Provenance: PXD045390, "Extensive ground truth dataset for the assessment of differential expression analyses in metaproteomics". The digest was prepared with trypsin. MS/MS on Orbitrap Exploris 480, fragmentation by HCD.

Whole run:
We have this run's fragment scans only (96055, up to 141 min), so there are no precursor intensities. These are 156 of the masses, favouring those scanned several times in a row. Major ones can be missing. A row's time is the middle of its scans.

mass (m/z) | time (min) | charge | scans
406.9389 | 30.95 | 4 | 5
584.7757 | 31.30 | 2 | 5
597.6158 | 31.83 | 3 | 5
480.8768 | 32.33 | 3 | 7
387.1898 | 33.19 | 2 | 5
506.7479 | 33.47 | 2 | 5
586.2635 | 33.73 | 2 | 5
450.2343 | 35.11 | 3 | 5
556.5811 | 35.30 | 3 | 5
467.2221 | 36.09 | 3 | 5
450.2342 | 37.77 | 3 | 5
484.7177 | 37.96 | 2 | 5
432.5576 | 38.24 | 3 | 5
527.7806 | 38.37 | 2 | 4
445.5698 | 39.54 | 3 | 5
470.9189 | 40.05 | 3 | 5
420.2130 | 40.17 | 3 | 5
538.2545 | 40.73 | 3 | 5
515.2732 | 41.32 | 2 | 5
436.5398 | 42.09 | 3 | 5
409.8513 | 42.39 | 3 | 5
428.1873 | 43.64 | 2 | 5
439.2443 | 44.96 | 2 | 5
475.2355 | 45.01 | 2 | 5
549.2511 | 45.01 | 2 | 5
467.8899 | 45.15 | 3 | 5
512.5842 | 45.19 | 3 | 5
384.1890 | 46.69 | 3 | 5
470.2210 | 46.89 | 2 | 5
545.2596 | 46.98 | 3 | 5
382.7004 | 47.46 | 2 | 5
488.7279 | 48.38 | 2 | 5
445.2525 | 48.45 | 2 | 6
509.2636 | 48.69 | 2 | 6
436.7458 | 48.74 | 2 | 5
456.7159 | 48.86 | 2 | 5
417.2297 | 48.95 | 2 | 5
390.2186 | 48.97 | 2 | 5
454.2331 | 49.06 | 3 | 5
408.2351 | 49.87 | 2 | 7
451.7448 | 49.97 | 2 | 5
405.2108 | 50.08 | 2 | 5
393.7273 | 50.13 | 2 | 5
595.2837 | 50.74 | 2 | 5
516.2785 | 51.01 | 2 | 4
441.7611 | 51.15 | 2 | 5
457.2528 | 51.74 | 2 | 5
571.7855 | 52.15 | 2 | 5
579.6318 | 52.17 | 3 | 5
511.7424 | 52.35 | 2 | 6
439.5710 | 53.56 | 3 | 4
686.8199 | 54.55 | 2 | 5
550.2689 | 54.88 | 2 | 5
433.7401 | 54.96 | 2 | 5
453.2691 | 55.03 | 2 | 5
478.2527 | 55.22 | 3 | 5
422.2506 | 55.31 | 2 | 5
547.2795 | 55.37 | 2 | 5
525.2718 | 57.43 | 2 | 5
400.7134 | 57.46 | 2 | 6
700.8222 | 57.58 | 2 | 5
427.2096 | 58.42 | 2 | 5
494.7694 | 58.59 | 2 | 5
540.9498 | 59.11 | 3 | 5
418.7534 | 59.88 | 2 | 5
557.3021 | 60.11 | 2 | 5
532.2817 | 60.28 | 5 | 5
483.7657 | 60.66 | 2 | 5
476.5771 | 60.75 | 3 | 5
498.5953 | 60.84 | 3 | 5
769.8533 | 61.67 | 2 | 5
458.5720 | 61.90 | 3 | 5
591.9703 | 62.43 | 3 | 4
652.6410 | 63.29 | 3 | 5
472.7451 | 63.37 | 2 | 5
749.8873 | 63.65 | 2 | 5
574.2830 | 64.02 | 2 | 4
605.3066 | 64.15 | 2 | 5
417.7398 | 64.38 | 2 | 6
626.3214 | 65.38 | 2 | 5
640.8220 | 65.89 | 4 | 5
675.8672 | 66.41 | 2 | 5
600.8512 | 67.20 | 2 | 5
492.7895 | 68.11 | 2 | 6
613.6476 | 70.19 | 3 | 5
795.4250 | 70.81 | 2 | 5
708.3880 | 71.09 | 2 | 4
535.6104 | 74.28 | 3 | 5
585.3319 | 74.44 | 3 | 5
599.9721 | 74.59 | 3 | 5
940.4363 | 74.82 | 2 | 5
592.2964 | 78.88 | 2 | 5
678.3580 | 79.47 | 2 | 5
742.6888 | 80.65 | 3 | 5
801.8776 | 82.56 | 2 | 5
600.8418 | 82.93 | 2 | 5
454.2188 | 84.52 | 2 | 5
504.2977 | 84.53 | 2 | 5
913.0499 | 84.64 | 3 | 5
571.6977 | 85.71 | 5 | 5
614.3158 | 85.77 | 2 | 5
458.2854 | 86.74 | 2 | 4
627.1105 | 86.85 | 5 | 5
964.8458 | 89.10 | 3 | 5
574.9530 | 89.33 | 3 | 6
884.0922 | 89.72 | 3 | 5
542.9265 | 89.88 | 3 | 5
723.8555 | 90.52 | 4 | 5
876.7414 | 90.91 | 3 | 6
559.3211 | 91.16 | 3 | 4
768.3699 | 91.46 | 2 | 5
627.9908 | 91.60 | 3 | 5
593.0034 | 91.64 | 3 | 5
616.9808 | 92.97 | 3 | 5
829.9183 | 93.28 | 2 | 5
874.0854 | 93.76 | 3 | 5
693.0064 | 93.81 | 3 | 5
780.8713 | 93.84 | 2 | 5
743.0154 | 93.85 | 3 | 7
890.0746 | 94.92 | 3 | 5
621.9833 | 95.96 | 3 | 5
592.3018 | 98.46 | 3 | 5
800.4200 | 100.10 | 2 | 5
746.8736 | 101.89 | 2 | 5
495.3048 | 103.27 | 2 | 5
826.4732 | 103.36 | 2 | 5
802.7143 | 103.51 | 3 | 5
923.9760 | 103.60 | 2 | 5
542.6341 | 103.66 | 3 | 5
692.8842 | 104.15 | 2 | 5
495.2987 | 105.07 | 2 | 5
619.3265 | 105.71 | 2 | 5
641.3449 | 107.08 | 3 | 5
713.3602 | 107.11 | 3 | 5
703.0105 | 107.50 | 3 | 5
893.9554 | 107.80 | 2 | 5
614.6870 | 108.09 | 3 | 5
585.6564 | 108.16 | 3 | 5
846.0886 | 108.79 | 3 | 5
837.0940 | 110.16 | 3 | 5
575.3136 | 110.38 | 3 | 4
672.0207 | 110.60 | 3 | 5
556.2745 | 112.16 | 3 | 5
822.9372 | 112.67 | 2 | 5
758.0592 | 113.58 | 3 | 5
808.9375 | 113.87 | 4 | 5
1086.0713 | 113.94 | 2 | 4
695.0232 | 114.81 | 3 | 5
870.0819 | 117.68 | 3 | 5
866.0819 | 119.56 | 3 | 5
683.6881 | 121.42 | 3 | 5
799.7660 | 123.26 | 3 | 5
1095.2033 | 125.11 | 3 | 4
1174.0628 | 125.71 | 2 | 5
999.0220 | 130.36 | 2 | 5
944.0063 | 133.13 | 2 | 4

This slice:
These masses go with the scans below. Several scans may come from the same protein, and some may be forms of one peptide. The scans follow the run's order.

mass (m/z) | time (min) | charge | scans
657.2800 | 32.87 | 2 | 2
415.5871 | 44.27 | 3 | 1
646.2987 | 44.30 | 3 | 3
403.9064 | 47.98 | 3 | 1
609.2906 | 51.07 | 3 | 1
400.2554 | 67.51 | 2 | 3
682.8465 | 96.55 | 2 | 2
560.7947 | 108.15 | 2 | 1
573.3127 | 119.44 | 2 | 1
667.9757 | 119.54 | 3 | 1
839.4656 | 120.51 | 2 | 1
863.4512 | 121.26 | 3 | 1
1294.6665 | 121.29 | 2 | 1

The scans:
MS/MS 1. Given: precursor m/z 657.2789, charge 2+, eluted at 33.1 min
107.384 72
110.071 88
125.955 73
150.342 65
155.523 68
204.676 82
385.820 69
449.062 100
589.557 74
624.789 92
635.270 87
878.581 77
Top candidate: unassigned

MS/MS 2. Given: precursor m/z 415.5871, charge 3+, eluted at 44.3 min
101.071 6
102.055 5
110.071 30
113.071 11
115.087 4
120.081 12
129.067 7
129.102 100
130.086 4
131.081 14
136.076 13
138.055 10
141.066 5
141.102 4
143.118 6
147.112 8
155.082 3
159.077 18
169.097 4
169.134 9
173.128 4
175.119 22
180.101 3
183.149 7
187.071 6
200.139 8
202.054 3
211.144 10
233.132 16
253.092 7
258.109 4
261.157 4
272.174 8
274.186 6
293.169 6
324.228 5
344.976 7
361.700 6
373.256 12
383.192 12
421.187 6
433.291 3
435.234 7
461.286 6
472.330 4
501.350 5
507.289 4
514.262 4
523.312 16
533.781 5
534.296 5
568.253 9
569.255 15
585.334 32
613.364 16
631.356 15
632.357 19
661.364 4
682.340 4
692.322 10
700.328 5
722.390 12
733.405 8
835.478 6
Top candidate: AKPLLHPAIER
ID confidence: confident, 99%
Annotated peaks:
101.071 6 ?
102.055 5 imm. E
110.071 30 imm. H
113.071 11 ?
115.087 4 ?
120.081 12 ?
129.067 7 ?
129.102 100 ?
130.086 4 ?
131.081 14 ?
136.076 13 ?
138.055 10 ?
141.066 5 ?
141.102 4 ?
143.118 6 ?
147.112 8 ?
155.082 3 ?
159.077 18 ?
169.097 4 ?
169.134 9 ?
173.128 4 ?
175.119 22 y1
180.101 3 ?
183.149 7 ?
187.071 6 ?
200.139 8 b2
202.054 3 ?
211.144 10 ?
233.132 16 ?
253.092 7 ?
258.109 4 ?
261.157 4 ?
272.174 8 ?
274.186 6 ?
293.169 6 y5++
324.228 5 PLL internal
344.976 7 ?
361.700 6 y6++
373.256 12 ?
383.192 12 ?
421.187 6 ?
433.291 3 ?
435.234 7 ?
461.286 6 PLLH internal
472.330 4 ?
501.350 5 ?
507.289 4 ?
514.262 4 ?
523.312 16 y9++
533.781 5 ?
534.296 5 ?
568.253 9 ?
569.255 15 ?
585.334 32 y5
613.364 16 ?
631.356 15 ?
632.357 19 ?
661.364 4 ?
682.340 4 ?
692.322 10 ?
700.328 5 ?
722.390 12 y6
733.405 8 ?
835.478 6 y7

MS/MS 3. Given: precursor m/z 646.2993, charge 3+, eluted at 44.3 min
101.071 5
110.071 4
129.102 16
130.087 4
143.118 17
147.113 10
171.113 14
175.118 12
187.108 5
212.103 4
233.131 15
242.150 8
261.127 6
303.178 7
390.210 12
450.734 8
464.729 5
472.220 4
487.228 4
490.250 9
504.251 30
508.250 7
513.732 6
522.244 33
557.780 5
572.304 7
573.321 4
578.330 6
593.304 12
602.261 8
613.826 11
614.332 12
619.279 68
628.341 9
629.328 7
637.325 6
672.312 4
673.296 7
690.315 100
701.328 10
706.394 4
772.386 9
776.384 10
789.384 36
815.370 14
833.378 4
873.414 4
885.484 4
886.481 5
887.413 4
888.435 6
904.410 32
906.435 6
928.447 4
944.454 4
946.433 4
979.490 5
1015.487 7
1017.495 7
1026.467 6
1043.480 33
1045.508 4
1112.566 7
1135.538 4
Top candidate: unknown

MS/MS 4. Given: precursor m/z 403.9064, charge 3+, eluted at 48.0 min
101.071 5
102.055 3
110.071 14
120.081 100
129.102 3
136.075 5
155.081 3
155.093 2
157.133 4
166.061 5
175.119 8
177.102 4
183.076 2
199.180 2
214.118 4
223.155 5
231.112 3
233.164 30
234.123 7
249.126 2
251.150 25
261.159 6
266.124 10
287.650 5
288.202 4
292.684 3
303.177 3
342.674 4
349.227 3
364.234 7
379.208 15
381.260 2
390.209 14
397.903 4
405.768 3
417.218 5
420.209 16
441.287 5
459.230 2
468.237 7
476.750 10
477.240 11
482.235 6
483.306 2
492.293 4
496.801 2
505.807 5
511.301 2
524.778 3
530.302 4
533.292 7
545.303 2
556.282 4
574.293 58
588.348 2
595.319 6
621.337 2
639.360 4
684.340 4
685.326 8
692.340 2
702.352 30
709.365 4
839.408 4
Top candidate: QAEALIGRPVR
ID confidence: fairly confident, 90%
Annotated peaks:
101.071 5 a1
102.055 3 imm. E
110.071 14 ?
120.081 100 ?
129.102 3 ?
136.075 5 ?
155.081 3 ?
155.093 2 ?
157.133 4 ?
166.061 5 ?
175.119 8 y1
177.102 4 ?
183.076 2 b2-NH3
199.180 2 ?
214.118 4 ?
223.155 5 ?
231.112 3 ?
233.164 30 ?
234.123 7 ?
249.126 2 ?
251.150 25 ?
261.159 6 ?
266.124 10 ?
287.650 5 ?
288.202 4 ?
292.684 3 y5++
303.177 3 ?
342.674 4 ?
349.227 3 y6++
364.234 7 ?
379.208 15 ?
381.260 2 ?
390.209 14 ?
397.903 4 precursor-H2O+++
405.768 3 y7++
417.218 5 ?
420.209 16 ?
441.287 5 y8++
459.230 2 ?
468.237 7 ?
476.750 10 ?
477.240 11 ?
482.235 6 ?
483.306 2 ?
492.293 4 ?
496.801 2 y9-H2O++
505.807 5 y9++
511.301 2 ?
524.778 3 ?
530.302 4 ?
533.292 7 ?
545.303 2 ?
556.282 4 ?
574.293 58 ?
588.348 2 ?
595.319 6 ?
621.337 2 ?
639.360 4 ?
684.340 4 ?
685.326 8 ?
692.340 2 ?
702.352 30 ?
709.365 4 ?
839.408 4 ?
Looks chimeric with: FLLHQPSGGTR/3 at m/z 404.89, with b2 261.159, y4 390.209, y5 477.240, b4 511.301, y6 574.293, b5 639.360, y7 702.352, y8 839.408

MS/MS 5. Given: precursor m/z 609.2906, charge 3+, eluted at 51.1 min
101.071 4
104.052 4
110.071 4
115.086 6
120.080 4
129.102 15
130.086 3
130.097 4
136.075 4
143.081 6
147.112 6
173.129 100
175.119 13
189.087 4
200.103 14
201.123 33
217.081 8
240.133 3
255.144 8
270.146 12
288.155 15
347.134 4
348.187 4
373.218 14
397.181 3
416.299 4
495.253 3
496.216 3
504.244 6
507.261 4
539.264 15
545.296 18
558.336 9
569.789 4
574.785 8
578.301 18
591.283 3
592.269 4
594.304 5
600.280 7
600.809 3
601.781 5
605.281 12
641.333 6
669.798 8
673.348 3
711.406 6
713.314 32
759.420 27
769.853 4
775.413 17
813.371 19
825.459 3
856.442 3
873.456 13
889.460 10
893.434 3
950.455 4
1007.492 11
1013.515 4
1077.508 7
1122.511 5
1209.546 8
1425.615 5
Top candidate: SISISESDGGGYDGKPTR
ID confidence: confident, 99%
Annotated peaks:
101.071 4 ?
104.052 4 ?
110.071 4 ?
115.086 6 ?
120.080 4 ?
129.102 15 ?
130.086 3 ?
130.097 4 ?
136.075 4 imm. Y
143.081 6 ?
147.112 6 ?
173.129 100 a2
175.119 13 y1
189.087 4 SE-CO internal
200.103 14 ?
201.123 33 b2
217.081 8 SE internal
240.133 3 ?
255.144 8 ?
270.146 12 b3-H2O
288.155 15 b3
347.134 4 ?
348.187 4 ?
373.218 14 y3
397.181 3 ?
416.299 4 ?
495.253 3 ?
496.216 3 ?
504.244 6 y10++
507.261 4 ?
539.264 15 ?
545.296 18 ?
558.336 9 y5
569.789 4 ?
574.785 8 ?
578.301 18 ?
591.283 3 ?
592.269 4 ?
594.304 5 ?
600.280 7 ?
600.809 3 ?
601.781 5 ?
605.281 12 y12++
641.333 6 ?
669.798 8 y13++
673.348 3 ?
711.406 6 ?
713.314 32 y14++
759.420 27 ?
769.853 4 y15++
775.413 17 ?
813.371 19 y16++
825.459 3 ?
856.442 3 ?
873.456 13 ?
889.460 10 ?
893.434 3 y8
950.455 4 y9
1007.492 11 y10
1013.515 4 ?
1077.508 7 ?
1122.511 5 y11
1209.546 8 y12
1425.615 5 y14

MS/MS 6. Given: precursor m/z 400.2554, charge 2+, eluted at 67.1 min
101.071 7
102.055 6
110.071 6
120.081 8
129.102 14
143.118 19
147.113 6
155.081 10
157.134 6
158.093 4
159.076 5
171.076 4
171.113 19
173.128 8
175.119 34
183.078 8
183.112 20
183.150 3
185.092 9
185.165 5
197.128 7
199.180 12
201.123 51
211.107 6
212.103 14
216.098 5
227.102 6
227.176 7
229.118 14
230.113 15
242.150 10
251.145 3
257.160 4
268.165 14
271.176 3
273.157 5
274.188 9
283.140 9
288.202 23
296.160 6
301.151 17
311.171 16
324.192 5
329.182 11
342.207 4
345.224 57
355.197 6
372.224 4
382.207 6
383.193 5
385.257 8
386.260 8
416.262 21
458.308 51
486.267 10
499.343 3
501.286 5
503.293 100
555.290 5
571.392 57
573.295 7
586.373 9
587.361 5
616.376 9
Top candidate: EVLLAVR
ID confidence: leaning, 80%
Not ruled out: DLILGIR - doubtful, 5%
More than one sequence is compatible with the scan.
Annotated peaks, taking the likeliest candidate:
101.071 7 ?
102.055 6 a1
110.071 6 ?
120.081 8 ?
129.102 14 ?
143.118 19 ?
147.113 6 ?
155.081 10 ?
157.134 6 ?
158.093 4 y1-NH3
159.076 5 ?
171.076 4 ?
171.113 19 ?
173.128 8 ?
175.119 34 y1
183.078 8 ?
183.112 20 ?
183.150 3 ?
185.092 9 ?
185.165 5 ?
197.128 7 ?
199.180 12 ?
201.123 51 a2
211.107 6 b2-H2O
212.103 14 ?
216.098 5 ?
227.102 6 ?
227.176 7 ?
229.118 14 b2
230.113 15 ?
242.150 10 ?
251.145 3 ?
257.160 4 y2-NH3
268.165 14 ?
271.176 3 ?
273.157 5 ?
274.188 9 y2
283.140 9 ?
288.202 23 ?
296.160 6 ?
301.151 17 ?
311.171 16 ?
324.192 5 b3-H2O
329.182 11 ?
342.207 4 ?
345.224 57 y3
355.197 6 ?
372.224 4 ?
382.207 6 ?
383.193 5 ?
385.257 8 ?
386.260 8 ?
416.262 21 ?
458.308 51 y4
486.267 10 ?
499.343 3 ?
501.286 5 ?
503.293 100 ?
555.290 5 ?
571.392 57 y5
573.295 7 ?
586.373 9 ?
587.361 5 ?
616.376 9 ?

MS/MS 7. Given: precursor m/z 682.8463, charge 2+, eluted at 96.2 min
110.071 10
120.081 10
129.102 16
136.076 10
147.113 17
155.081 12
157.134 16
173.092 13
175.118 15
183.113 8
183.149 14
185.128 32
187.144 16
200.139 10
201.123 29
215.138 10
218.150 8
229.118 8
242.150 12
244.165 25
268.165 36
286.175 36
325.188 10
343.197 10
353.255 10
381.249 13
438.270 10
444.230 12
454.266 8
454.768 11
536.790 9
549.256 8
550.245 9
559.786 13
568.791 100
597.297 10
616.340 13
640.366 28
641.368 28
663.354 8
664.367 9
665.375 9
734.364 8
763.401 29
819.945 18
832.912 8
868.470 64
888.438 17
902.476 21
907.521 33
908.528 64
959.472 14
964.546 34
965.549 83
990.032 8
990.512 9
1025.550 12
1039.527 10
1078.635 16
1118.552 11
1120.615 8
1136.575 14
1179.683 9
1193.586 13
Top candidate: DIPGTAM(ox)GFAGLAK
ID confidence: fairly confident, 90%
Annotated peaks:
110.071 10 ?
120.081 10 imm. F
129.102 16 y1-H2O
136.076 10 ?
147.113 17 y1
155.081 12 ?
157.134 16 ?
173.092 13 ?
175.118 15 ?
183.113 8 ?
183.149 14 ?
185.128 32 ?
187.144 16 ?
200.139 10 y2-H2O
201.123 29 a2
215.138 10 ?
218.150 8 y2
229.118 8 b2
242.150 12 ?
244.165 25 ?
268.165 36 ?
286.175 36 ?
325.188 10 ?
343.197 10 ?
353.255 10 ?
381.249 13 ?
438.270 10 ?
444.230 12 ?
454.266 8 ?
454.768 11 ?
536.790 9 y12-CH4SO++
549.256 8 ?
550.245 9 ?
559.786 13 y12-H2O++
568.791 100 y12++
597.297 10 ?
616.340 13 ?
640.366 28 ?
641.368 28 ?
663.354 8 ?
664.367 9 ?
665.375 9 ?
734.364 8 ?
763.401 29 ?
819.945 18 ?
832.912 8 ?
868.470 64 ?
888.438 17 ?
902.476 21 ?
907.521 33 ?
908.528 64 ?
959.472 14 ?
964.546 34 ?
965.549 83 ?
990.032 8 ?
990.512 9 ?
1025.550 12 ?
1039.527 10 y11
1078.635 16 ?
1118.552 11 ?
1120.615 8 ?
1136.575 14 y12
1179.683 9 ?
1193.586 13 ?
Looks chimeric with: IATLGPGLPEGLPK/2 at m/z 681.90, with b2 185.128, y2 244.165, b3 286.175, y6 640.366, y9 907.521, y10 964.546

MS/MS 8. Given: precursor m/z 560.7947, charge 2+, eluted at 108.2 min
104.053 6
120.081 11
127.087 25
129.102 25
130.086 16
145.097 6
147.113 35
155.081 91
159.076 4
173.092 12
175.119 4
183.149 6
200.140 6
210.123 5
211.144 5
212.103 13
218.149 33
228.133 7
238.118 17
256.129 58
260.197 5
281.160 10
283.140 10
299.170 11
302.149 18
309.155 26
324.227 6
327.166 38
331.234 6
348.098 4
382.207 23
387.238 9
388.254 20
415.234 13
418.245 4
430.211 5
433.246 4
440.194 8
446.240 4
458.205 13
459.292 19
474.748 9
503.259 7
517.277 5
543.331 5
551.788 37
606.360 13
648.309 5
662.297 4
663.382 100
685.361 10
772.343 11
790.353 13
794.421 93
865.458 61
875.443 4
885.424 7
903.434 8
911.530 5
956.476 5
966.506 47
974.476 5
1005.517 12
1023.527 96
Top candidate: PGTAMGFAGLAK
ID confidence: confident, 99%
Annotated peaks:
104.053 6 imm. M
120.081 11 imm. F
127.087 25 a2
129.102 25 y1-H2O
130.086 16 y1-NH3
145.097 6 TA-CO internal
147.113 35 y1
155.081 91 b2
159.076 4 GT internal
173.092 12 TA internal
175.119 4 ?
183.149 6 ?
200.140 6 y2-H2O
210.123 5 ?
211.144 5 ?
212.103 13 ?
218.149 33 y2
228.133 7 a3
238.118 17 b3-H2O
256.129 58 b3
260.197 5 ?
281.160 10 ?
283.140 10 ?
299.170 11 a4
302.149 18 ?
309.155 26 b4-H2O
324.227 6 ?
327.166 38 b4
331.234 6 y3
348.098 4 ?
382.207 23 ?
387.238 9 ?
388.254 20 y4
415.234 13 ?
418.245 4 ?
430.211 5 a5
433.246 4 ?
440.194 8 b5-H2O
446.240 4 ?
458.205 13 b5
459.292 19 y5
474.748 9 y10-H2O++
503.259 7 y11-H2O++
517.277 5 ?
543.331 5 ?
551.788 37 precursor-H2O++
606.360 13 y6
648.309 5 ?
662.297 4 b7
663.382 100 y7
685.361 10 ?
772.343 11 b9-H2O
790.353 13 b9
794.421 93 y8
865.458 61 y9
875.443 4 a10
885.424 7 b10-H2O
903.434 8 b10
911.530 5 ?
956.476 5 ?
966.506 47 y10
974.476 5 b11
1005.517 12 y11-H2O
1023.527 96 y11

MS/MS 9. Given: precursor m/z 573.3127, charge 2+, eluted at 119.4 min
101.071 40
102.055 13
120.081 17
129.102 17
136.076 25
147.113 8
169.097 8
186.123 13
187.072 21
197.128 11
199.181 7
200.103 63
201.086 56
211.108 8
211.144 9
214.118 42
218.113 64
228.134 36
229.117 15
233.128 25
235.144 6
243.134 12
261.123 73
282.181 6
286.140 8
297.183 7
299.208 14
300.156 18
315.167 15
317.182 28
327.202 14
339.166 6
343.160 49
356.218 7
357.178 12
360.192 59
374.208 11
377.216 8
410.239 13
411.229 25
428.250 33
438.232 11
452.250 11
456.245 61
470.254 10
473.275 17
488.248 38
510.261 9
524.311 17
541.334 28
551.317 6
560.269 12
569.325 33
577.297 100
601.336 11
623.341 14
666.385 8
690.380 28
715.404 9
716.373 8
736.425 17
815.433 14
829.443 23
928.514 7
Top candidate: GGVELLPYVQA
ID confidence: confident, 99%
Annotated peaks:
101.071 40 imm. Q
102.055 13 imm. E
120.081 17 ?
129.102 17 ?
136.076 25 imm. Y
147.113 8 ?
169.097 8 ?
186.123 13 a3
187.072 21 ?
197.128 11 ?
199.181 7 ?
200.103 63 y2-H2O
201.086 56 y2-NH3
211.108 8 VE-H2O internal
211.144 9 LP internal
214.118 42 b3
218.113 64 y2
228.134 36 VQ internal
229.117 15 VE internal
233.128 25 PY-CO internal
235.144 6 ?
243.134 12 EL internal
261.123 73 PY internal
282.181 6 ?
286.140 8 GVE internal
297.183 7 ?
299.208 14 ?
300.156 18 y3-NH3
315.167 15 a4
317.182 28 y3
327.202 14 ?
339.166 6 ?
343.160 49 b4
356.218 7 ELL internal
357.178 12 ?
360.192 59 PYV internal
374.208 11 LPY internal
377.216 8 ?
410.239 13 ?
411.229 25 ?
428.250 33 a5
438.232 11 b5-H2O
452.250 11 ?
456.245 61 b5
470.254 10 ?
473.275 17 LPYV internal
488.248 38 PYVQ internal
510.261 9 ?
524.311 17 ?
541.334 28 a6
551.317 6 b6-H2O
560.269 12 y5-NH3
569.325 33 b6
577.297 100 y5
601.336 11 ?
623.341 14 ?
666.385 8 b7
690.380 28 y6
715.404 9 ?
716.373 8 ?
736.425 17 ?
815.433 14 ?
829.443 23 b8
928.514 7 b9

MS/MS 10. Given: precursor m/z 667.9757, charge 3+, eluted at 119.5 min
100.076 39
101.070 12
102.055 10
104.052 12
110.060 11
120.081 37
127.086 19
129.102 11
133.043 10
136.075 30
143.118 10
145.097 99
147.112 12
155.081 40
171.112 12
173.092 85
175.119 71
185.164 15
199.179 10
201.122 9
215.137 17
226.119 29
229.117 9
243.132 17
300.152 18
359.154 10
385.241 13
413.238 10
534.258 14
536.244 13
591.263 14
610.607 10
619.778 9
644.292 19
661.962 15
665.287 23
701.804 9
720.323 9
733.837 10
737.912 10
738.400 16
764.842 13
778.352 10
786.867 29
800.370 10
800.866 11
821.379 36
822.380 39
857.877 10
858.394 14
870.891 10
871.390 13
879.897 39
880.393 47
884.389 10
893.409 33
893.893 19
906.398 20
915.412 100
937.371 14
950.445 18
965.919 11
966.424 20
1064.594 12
Top candidate: no reliable match

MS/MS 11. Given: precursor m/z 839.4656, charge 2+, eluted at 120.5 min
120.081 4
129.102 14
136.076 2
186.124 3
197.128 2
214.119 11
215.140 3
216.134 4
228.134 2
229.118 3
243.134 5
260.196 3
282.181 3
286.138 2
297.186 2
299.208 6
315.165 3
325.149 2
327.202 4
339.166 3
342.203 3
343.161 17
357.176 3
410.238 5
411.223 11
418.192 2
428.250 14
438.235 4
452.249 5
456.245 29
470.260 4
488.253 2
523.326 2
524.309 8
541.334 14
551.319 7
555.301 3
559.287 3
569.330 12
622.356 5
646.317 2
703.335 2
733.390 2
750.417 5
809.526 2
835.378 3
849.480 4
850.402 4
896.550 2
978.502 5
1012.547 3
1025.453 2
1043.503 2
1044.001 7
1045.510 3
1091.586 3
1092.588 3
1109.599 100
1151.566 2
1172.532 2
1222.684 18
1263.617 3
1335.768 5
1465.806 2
Relative to scan 9, this peptide measures about 532.31 Da heavier. Recurring here: scan 9's b3, b4, b5 and b6. Shifted by that mass: that scan's y2 to 750.417 (y7 here), y3 to 849.480 (y8 here), y5 to 1109.599 (y10 here), y6 to 1222.684 (y11 here).
Top candidate: GGVELLPYVQASGFKL
ID confidence: confident, 99%
Annotated peaks:
120.081 4 imm. F
129.102 14 ?
136.076 2 imm. Y
186.124 3 a3
197.128 2 ?
214.119 11 b3
215.140 3 EL-CO internal
216.134 4 ?
228.134 2 VQ internal
229.118 3 VE internal
243.134 5 EL internal
260.196 3 y2
282.181 3 ?
286.138 2 GVE internal
297.186 2 ?
299.208 6 ?
315.165 3 a4
325.149 2 b4-H2O
327.202 4 ?
339.166 3 ?
342.203 3 VEL internal
343.161 17 b4
357.176 3 ?
410.238 5 ?
411.223 11 ?
418.192 2 ?
428.250 14 a5
438.235 4 b5-H2O
452.249 5 ?
456.245 29 b5
470.260 4 ?
488.253 2 PYVQ internal
523.326 2 ?
524.309 8 ?
541.334 14 a6
551.319 7 y5
555.301 3 y10++
559.287 3 PYVQA internal
569.330 12 b6
622.356 5 y6
646.317 2 PYVQAS internal
703.335 2 ?
733.390 2 y7-NH3
750.417 5 y7
809.526 2 ?
835.378 3 ?
849.480 4 y8
850.402 4 ?
896.550 2 ?
978.502 5 ?
1012.547 3 y9
1025.453 2 ?
1043.503 2 ?
1044.001 7 ?
1045.510 3 ?
1091.586 3 y10-H2O
1092.588 3 y10-H2O iso1
1109.599 100 y10
1151.566 2 ?
1172.532 2 ?
1222.684 18 y11
1263.617 3 ?
1335.768 5 y12
1465.806 2 ?

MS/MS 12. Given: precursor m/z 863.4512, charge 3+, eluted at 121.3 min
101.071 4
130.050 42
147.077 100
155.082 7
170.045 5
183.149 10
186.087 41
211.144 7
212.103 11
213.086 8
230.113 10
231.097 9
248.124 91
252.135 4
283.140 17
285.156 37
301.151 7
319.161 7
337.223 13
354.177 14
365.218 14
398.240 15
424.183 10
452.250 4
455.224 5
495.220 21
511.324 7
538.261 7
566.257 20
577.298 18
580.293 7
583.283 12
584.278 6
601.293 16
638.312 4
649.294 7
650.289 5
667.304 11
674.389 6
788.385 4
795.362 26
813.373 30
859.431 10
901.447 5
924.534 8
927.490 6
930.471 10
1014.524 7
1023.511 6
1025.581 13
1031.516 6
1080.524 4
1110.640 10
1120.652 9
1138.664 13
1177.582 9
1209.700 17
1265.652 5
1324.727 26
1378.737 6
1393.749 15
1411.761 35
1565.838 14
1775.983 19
Top candidate: ANVILYLHTLADSPGPLPDPNAATQ
ID confidence: confident, 99%
Annotated peaks:
101.071 4 imm. Q
130.050 42 y1-NH3
147.077 100 y1
155.082 7 PG internal
170.045 5 ?
183.149 10 PL-CO internal
186.087 41 b2
211.144 7 PL internal
212.103 11 PN internal
213.086 8 PD internal
230.113 10 y2-H2O
231.097 9 y2-NH3
248.124 91 y2
252.135 4 PGP internal
283.140 17 PNA internal
285.156 37 b3
301.151 7 y3-H2O
319.161 7 y3
337.223 13 ?
354.177 14 PNAA internal
365.218 14 PGPL internal
398.240 15 b4
424.183 10 PDPN internal
452.250 4 ?
455.224 5 PNAAT internal
495.220 21 PDPNA internal
511.324 7 b5
538.261 7 ?
566.257 20 PDPNAA internal
577.298 18 PGPLPD internal
580.293 7 ?
583.283 12 y6-H2O
584.278 6 ?
601.293 16 y6
638.312 4 ?
649.294 7 ?
650.289 5 ?
667.304 11 ?
674.389 6 b6
788.385 4 ?
795.362 26 y8-H2O
813.373 30 y8
859.431 10 ?
901.447 5 y18++
924.534 8 b8
927.490 6 ?
930.471 10 ?
1014.524 7 ?
1023.511 6 y10
1025.581 13 b9
1031.516 6 ?
1080.524 4 y11
1110.640 10 ?
1120.652 9 b10-H2O
1138.664 13 b10
1177.582 9 y12
1209.700 17 b11
1265.652 5 ?
1324.727 26 b12
1378.737 6 ?
1393.749 15 b13-H2O
1411.761 35 b13
1565.838 14 b15
1775.983 19 b17

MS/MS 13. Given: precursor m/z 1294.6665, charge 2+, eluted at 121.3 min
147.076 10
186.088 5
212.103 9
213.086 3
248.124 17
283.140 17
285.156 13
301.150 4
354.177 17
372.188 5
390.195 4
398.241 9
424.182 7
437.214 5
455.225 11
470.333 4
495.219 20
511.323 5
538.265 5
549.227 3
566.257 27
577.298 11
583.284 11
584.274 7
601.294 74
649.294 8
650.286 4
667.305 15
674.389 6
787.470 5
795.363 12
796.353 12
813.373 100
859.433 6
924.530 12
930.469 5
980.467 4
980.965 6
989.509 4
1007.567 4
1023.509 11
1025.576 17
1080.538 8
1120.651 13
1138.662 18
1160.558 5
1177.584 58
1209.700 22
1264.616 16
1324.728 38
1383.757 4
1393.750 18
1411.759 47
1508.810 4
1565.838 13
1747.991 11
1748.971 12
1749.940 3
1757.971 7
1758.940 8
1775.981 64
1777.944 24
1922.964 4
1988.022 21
The same neutral mass as scan 12, in a different charge state and at about the same time. The peaks in common include that scan's b17, y1, y2, y6, y8, y10, y11 and y12.
Top candidate: ANVILYLHTLADSPGPLPDPNAATQ
ID confidence: confident, 99%
Annotated peaks:
147.076 10 y1
186.088 5 b2
212.103 9 PN internal
213.086 3 PD internal
248.124 17 y2
283.140 17 PNA internal
285.156 13 b3
301.150 4 y3-H2O
354.177 17 PNAA internal
372.188 5 y4-H2O
390.195 4 y4
398.241 9 b4
424.182 7 PDPN internal
437.214 5 ?
455.225 11 PNAAT internal
470.333 4 ?
495.219 20 PDPNA internal
511.323 5 b5
538.265 5 ?
549.227 3 ?
566.257 27 PDPNAA internal
577.298 11 PGPLPD internal
583.284 11 y6-H2O
584.274 7 ?
601.294 74 y6
649.294 8 ?
650.286 4 ?
667.305 15 ?
674.389 6 b6
787.470 5 b7
795.363 12 y8-H2O
796.353 12 y8-NH3
813.373 100 y8
859.433 6 ?
924.530 12 b8
930.469 5 ?
980.467 4 ?
980.965 6 ?
989.509 4 ?
1007.567 4 b9-H2O
1023.509 11 y10
1025.576 17 b9
1080.538 8 y11
1120.651 13 b10-H2O
1138.662 18 b10
1160.558 5 y12-NH3
1177.584 58 y12
1209.700 22 b11
1264.616 16 y13
1324.728 38 b12
1383.757 4 a13
1393.750 18 b13-H2O
1411.759 47 b13
1508.810 4 b14
1565.838 13 b15
1747.991 11 ?
1748.971 12 ?
1749.940 3 ?
1757.971 7 b17-H2O
1758.940 8 b17-NH3
1775.981 64 b17
1777.944 24 ?
1922.964 4 ?
1988.022 21 ?

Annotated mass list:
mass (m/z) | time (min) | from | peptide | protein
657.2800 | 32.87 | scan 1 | unlabelled | -
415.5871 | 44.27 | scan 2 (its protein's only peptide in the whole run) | AKPLLHPAIER | Uncharacterized protein (Q1MKQ7) (rests on one peptide)
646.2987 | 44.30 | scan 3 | unlabelled | -
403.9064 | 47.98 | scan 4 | QAEALIGRPVR | Methyltransferase type 11 domain-containing protein (Q1MED5)
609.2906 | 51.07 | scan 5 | SISISESDGGGYDGKPTR | Methyltransferase type 11 domain-containing protein (Q1MED5)
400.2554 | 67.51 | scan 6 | EVLLAVR (uncertain) | -
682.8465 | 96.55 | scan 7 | DIPGTAM(ox)GFAGLAK | cycM
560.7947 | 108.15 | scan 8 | PGTAMGFAGLAK | cycM
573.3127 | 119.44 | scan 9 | GGVELLPYVQA | TerC family transmembrane efflux protein (Q1MGG4)
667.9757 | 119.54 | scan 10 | unlabelled | -
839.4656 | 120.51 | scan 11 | GGVELLPYVQASGFKL | TerC family transmembrane efflux protein (Q1MGG4)
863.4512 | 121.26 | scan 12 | ANVILYLHTLADSPGPLPDPNAATQ | cycM
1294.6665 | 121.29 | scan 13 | ANVILYLHTLADSPGPLPDPNAATQ | cycM

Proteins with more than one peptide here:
- Scans 4 and 5: 2 peptides of Methyltransferase type 11 domain-containing protein (RL3204, Q1MED5, Rhizobium johnstonii). These scans cover residues 75-85 and 170-187 of its 195 residues.
- Scans 7, 8, 12 and 13: 3 peptides of Memmbrane-bound cytochrome c (cycM, Q1MN22, Rhizobium johnstonii). These scans cover residues 145-158 and 163-187 of its 187 residues.
- Scans 9 and 11: 2 peptides of TerC family transmembrane efflux protein (RL2470, Q1MGG4, Rhizobium johnstonii). These scans cover residues 193-208 of its 208 residues.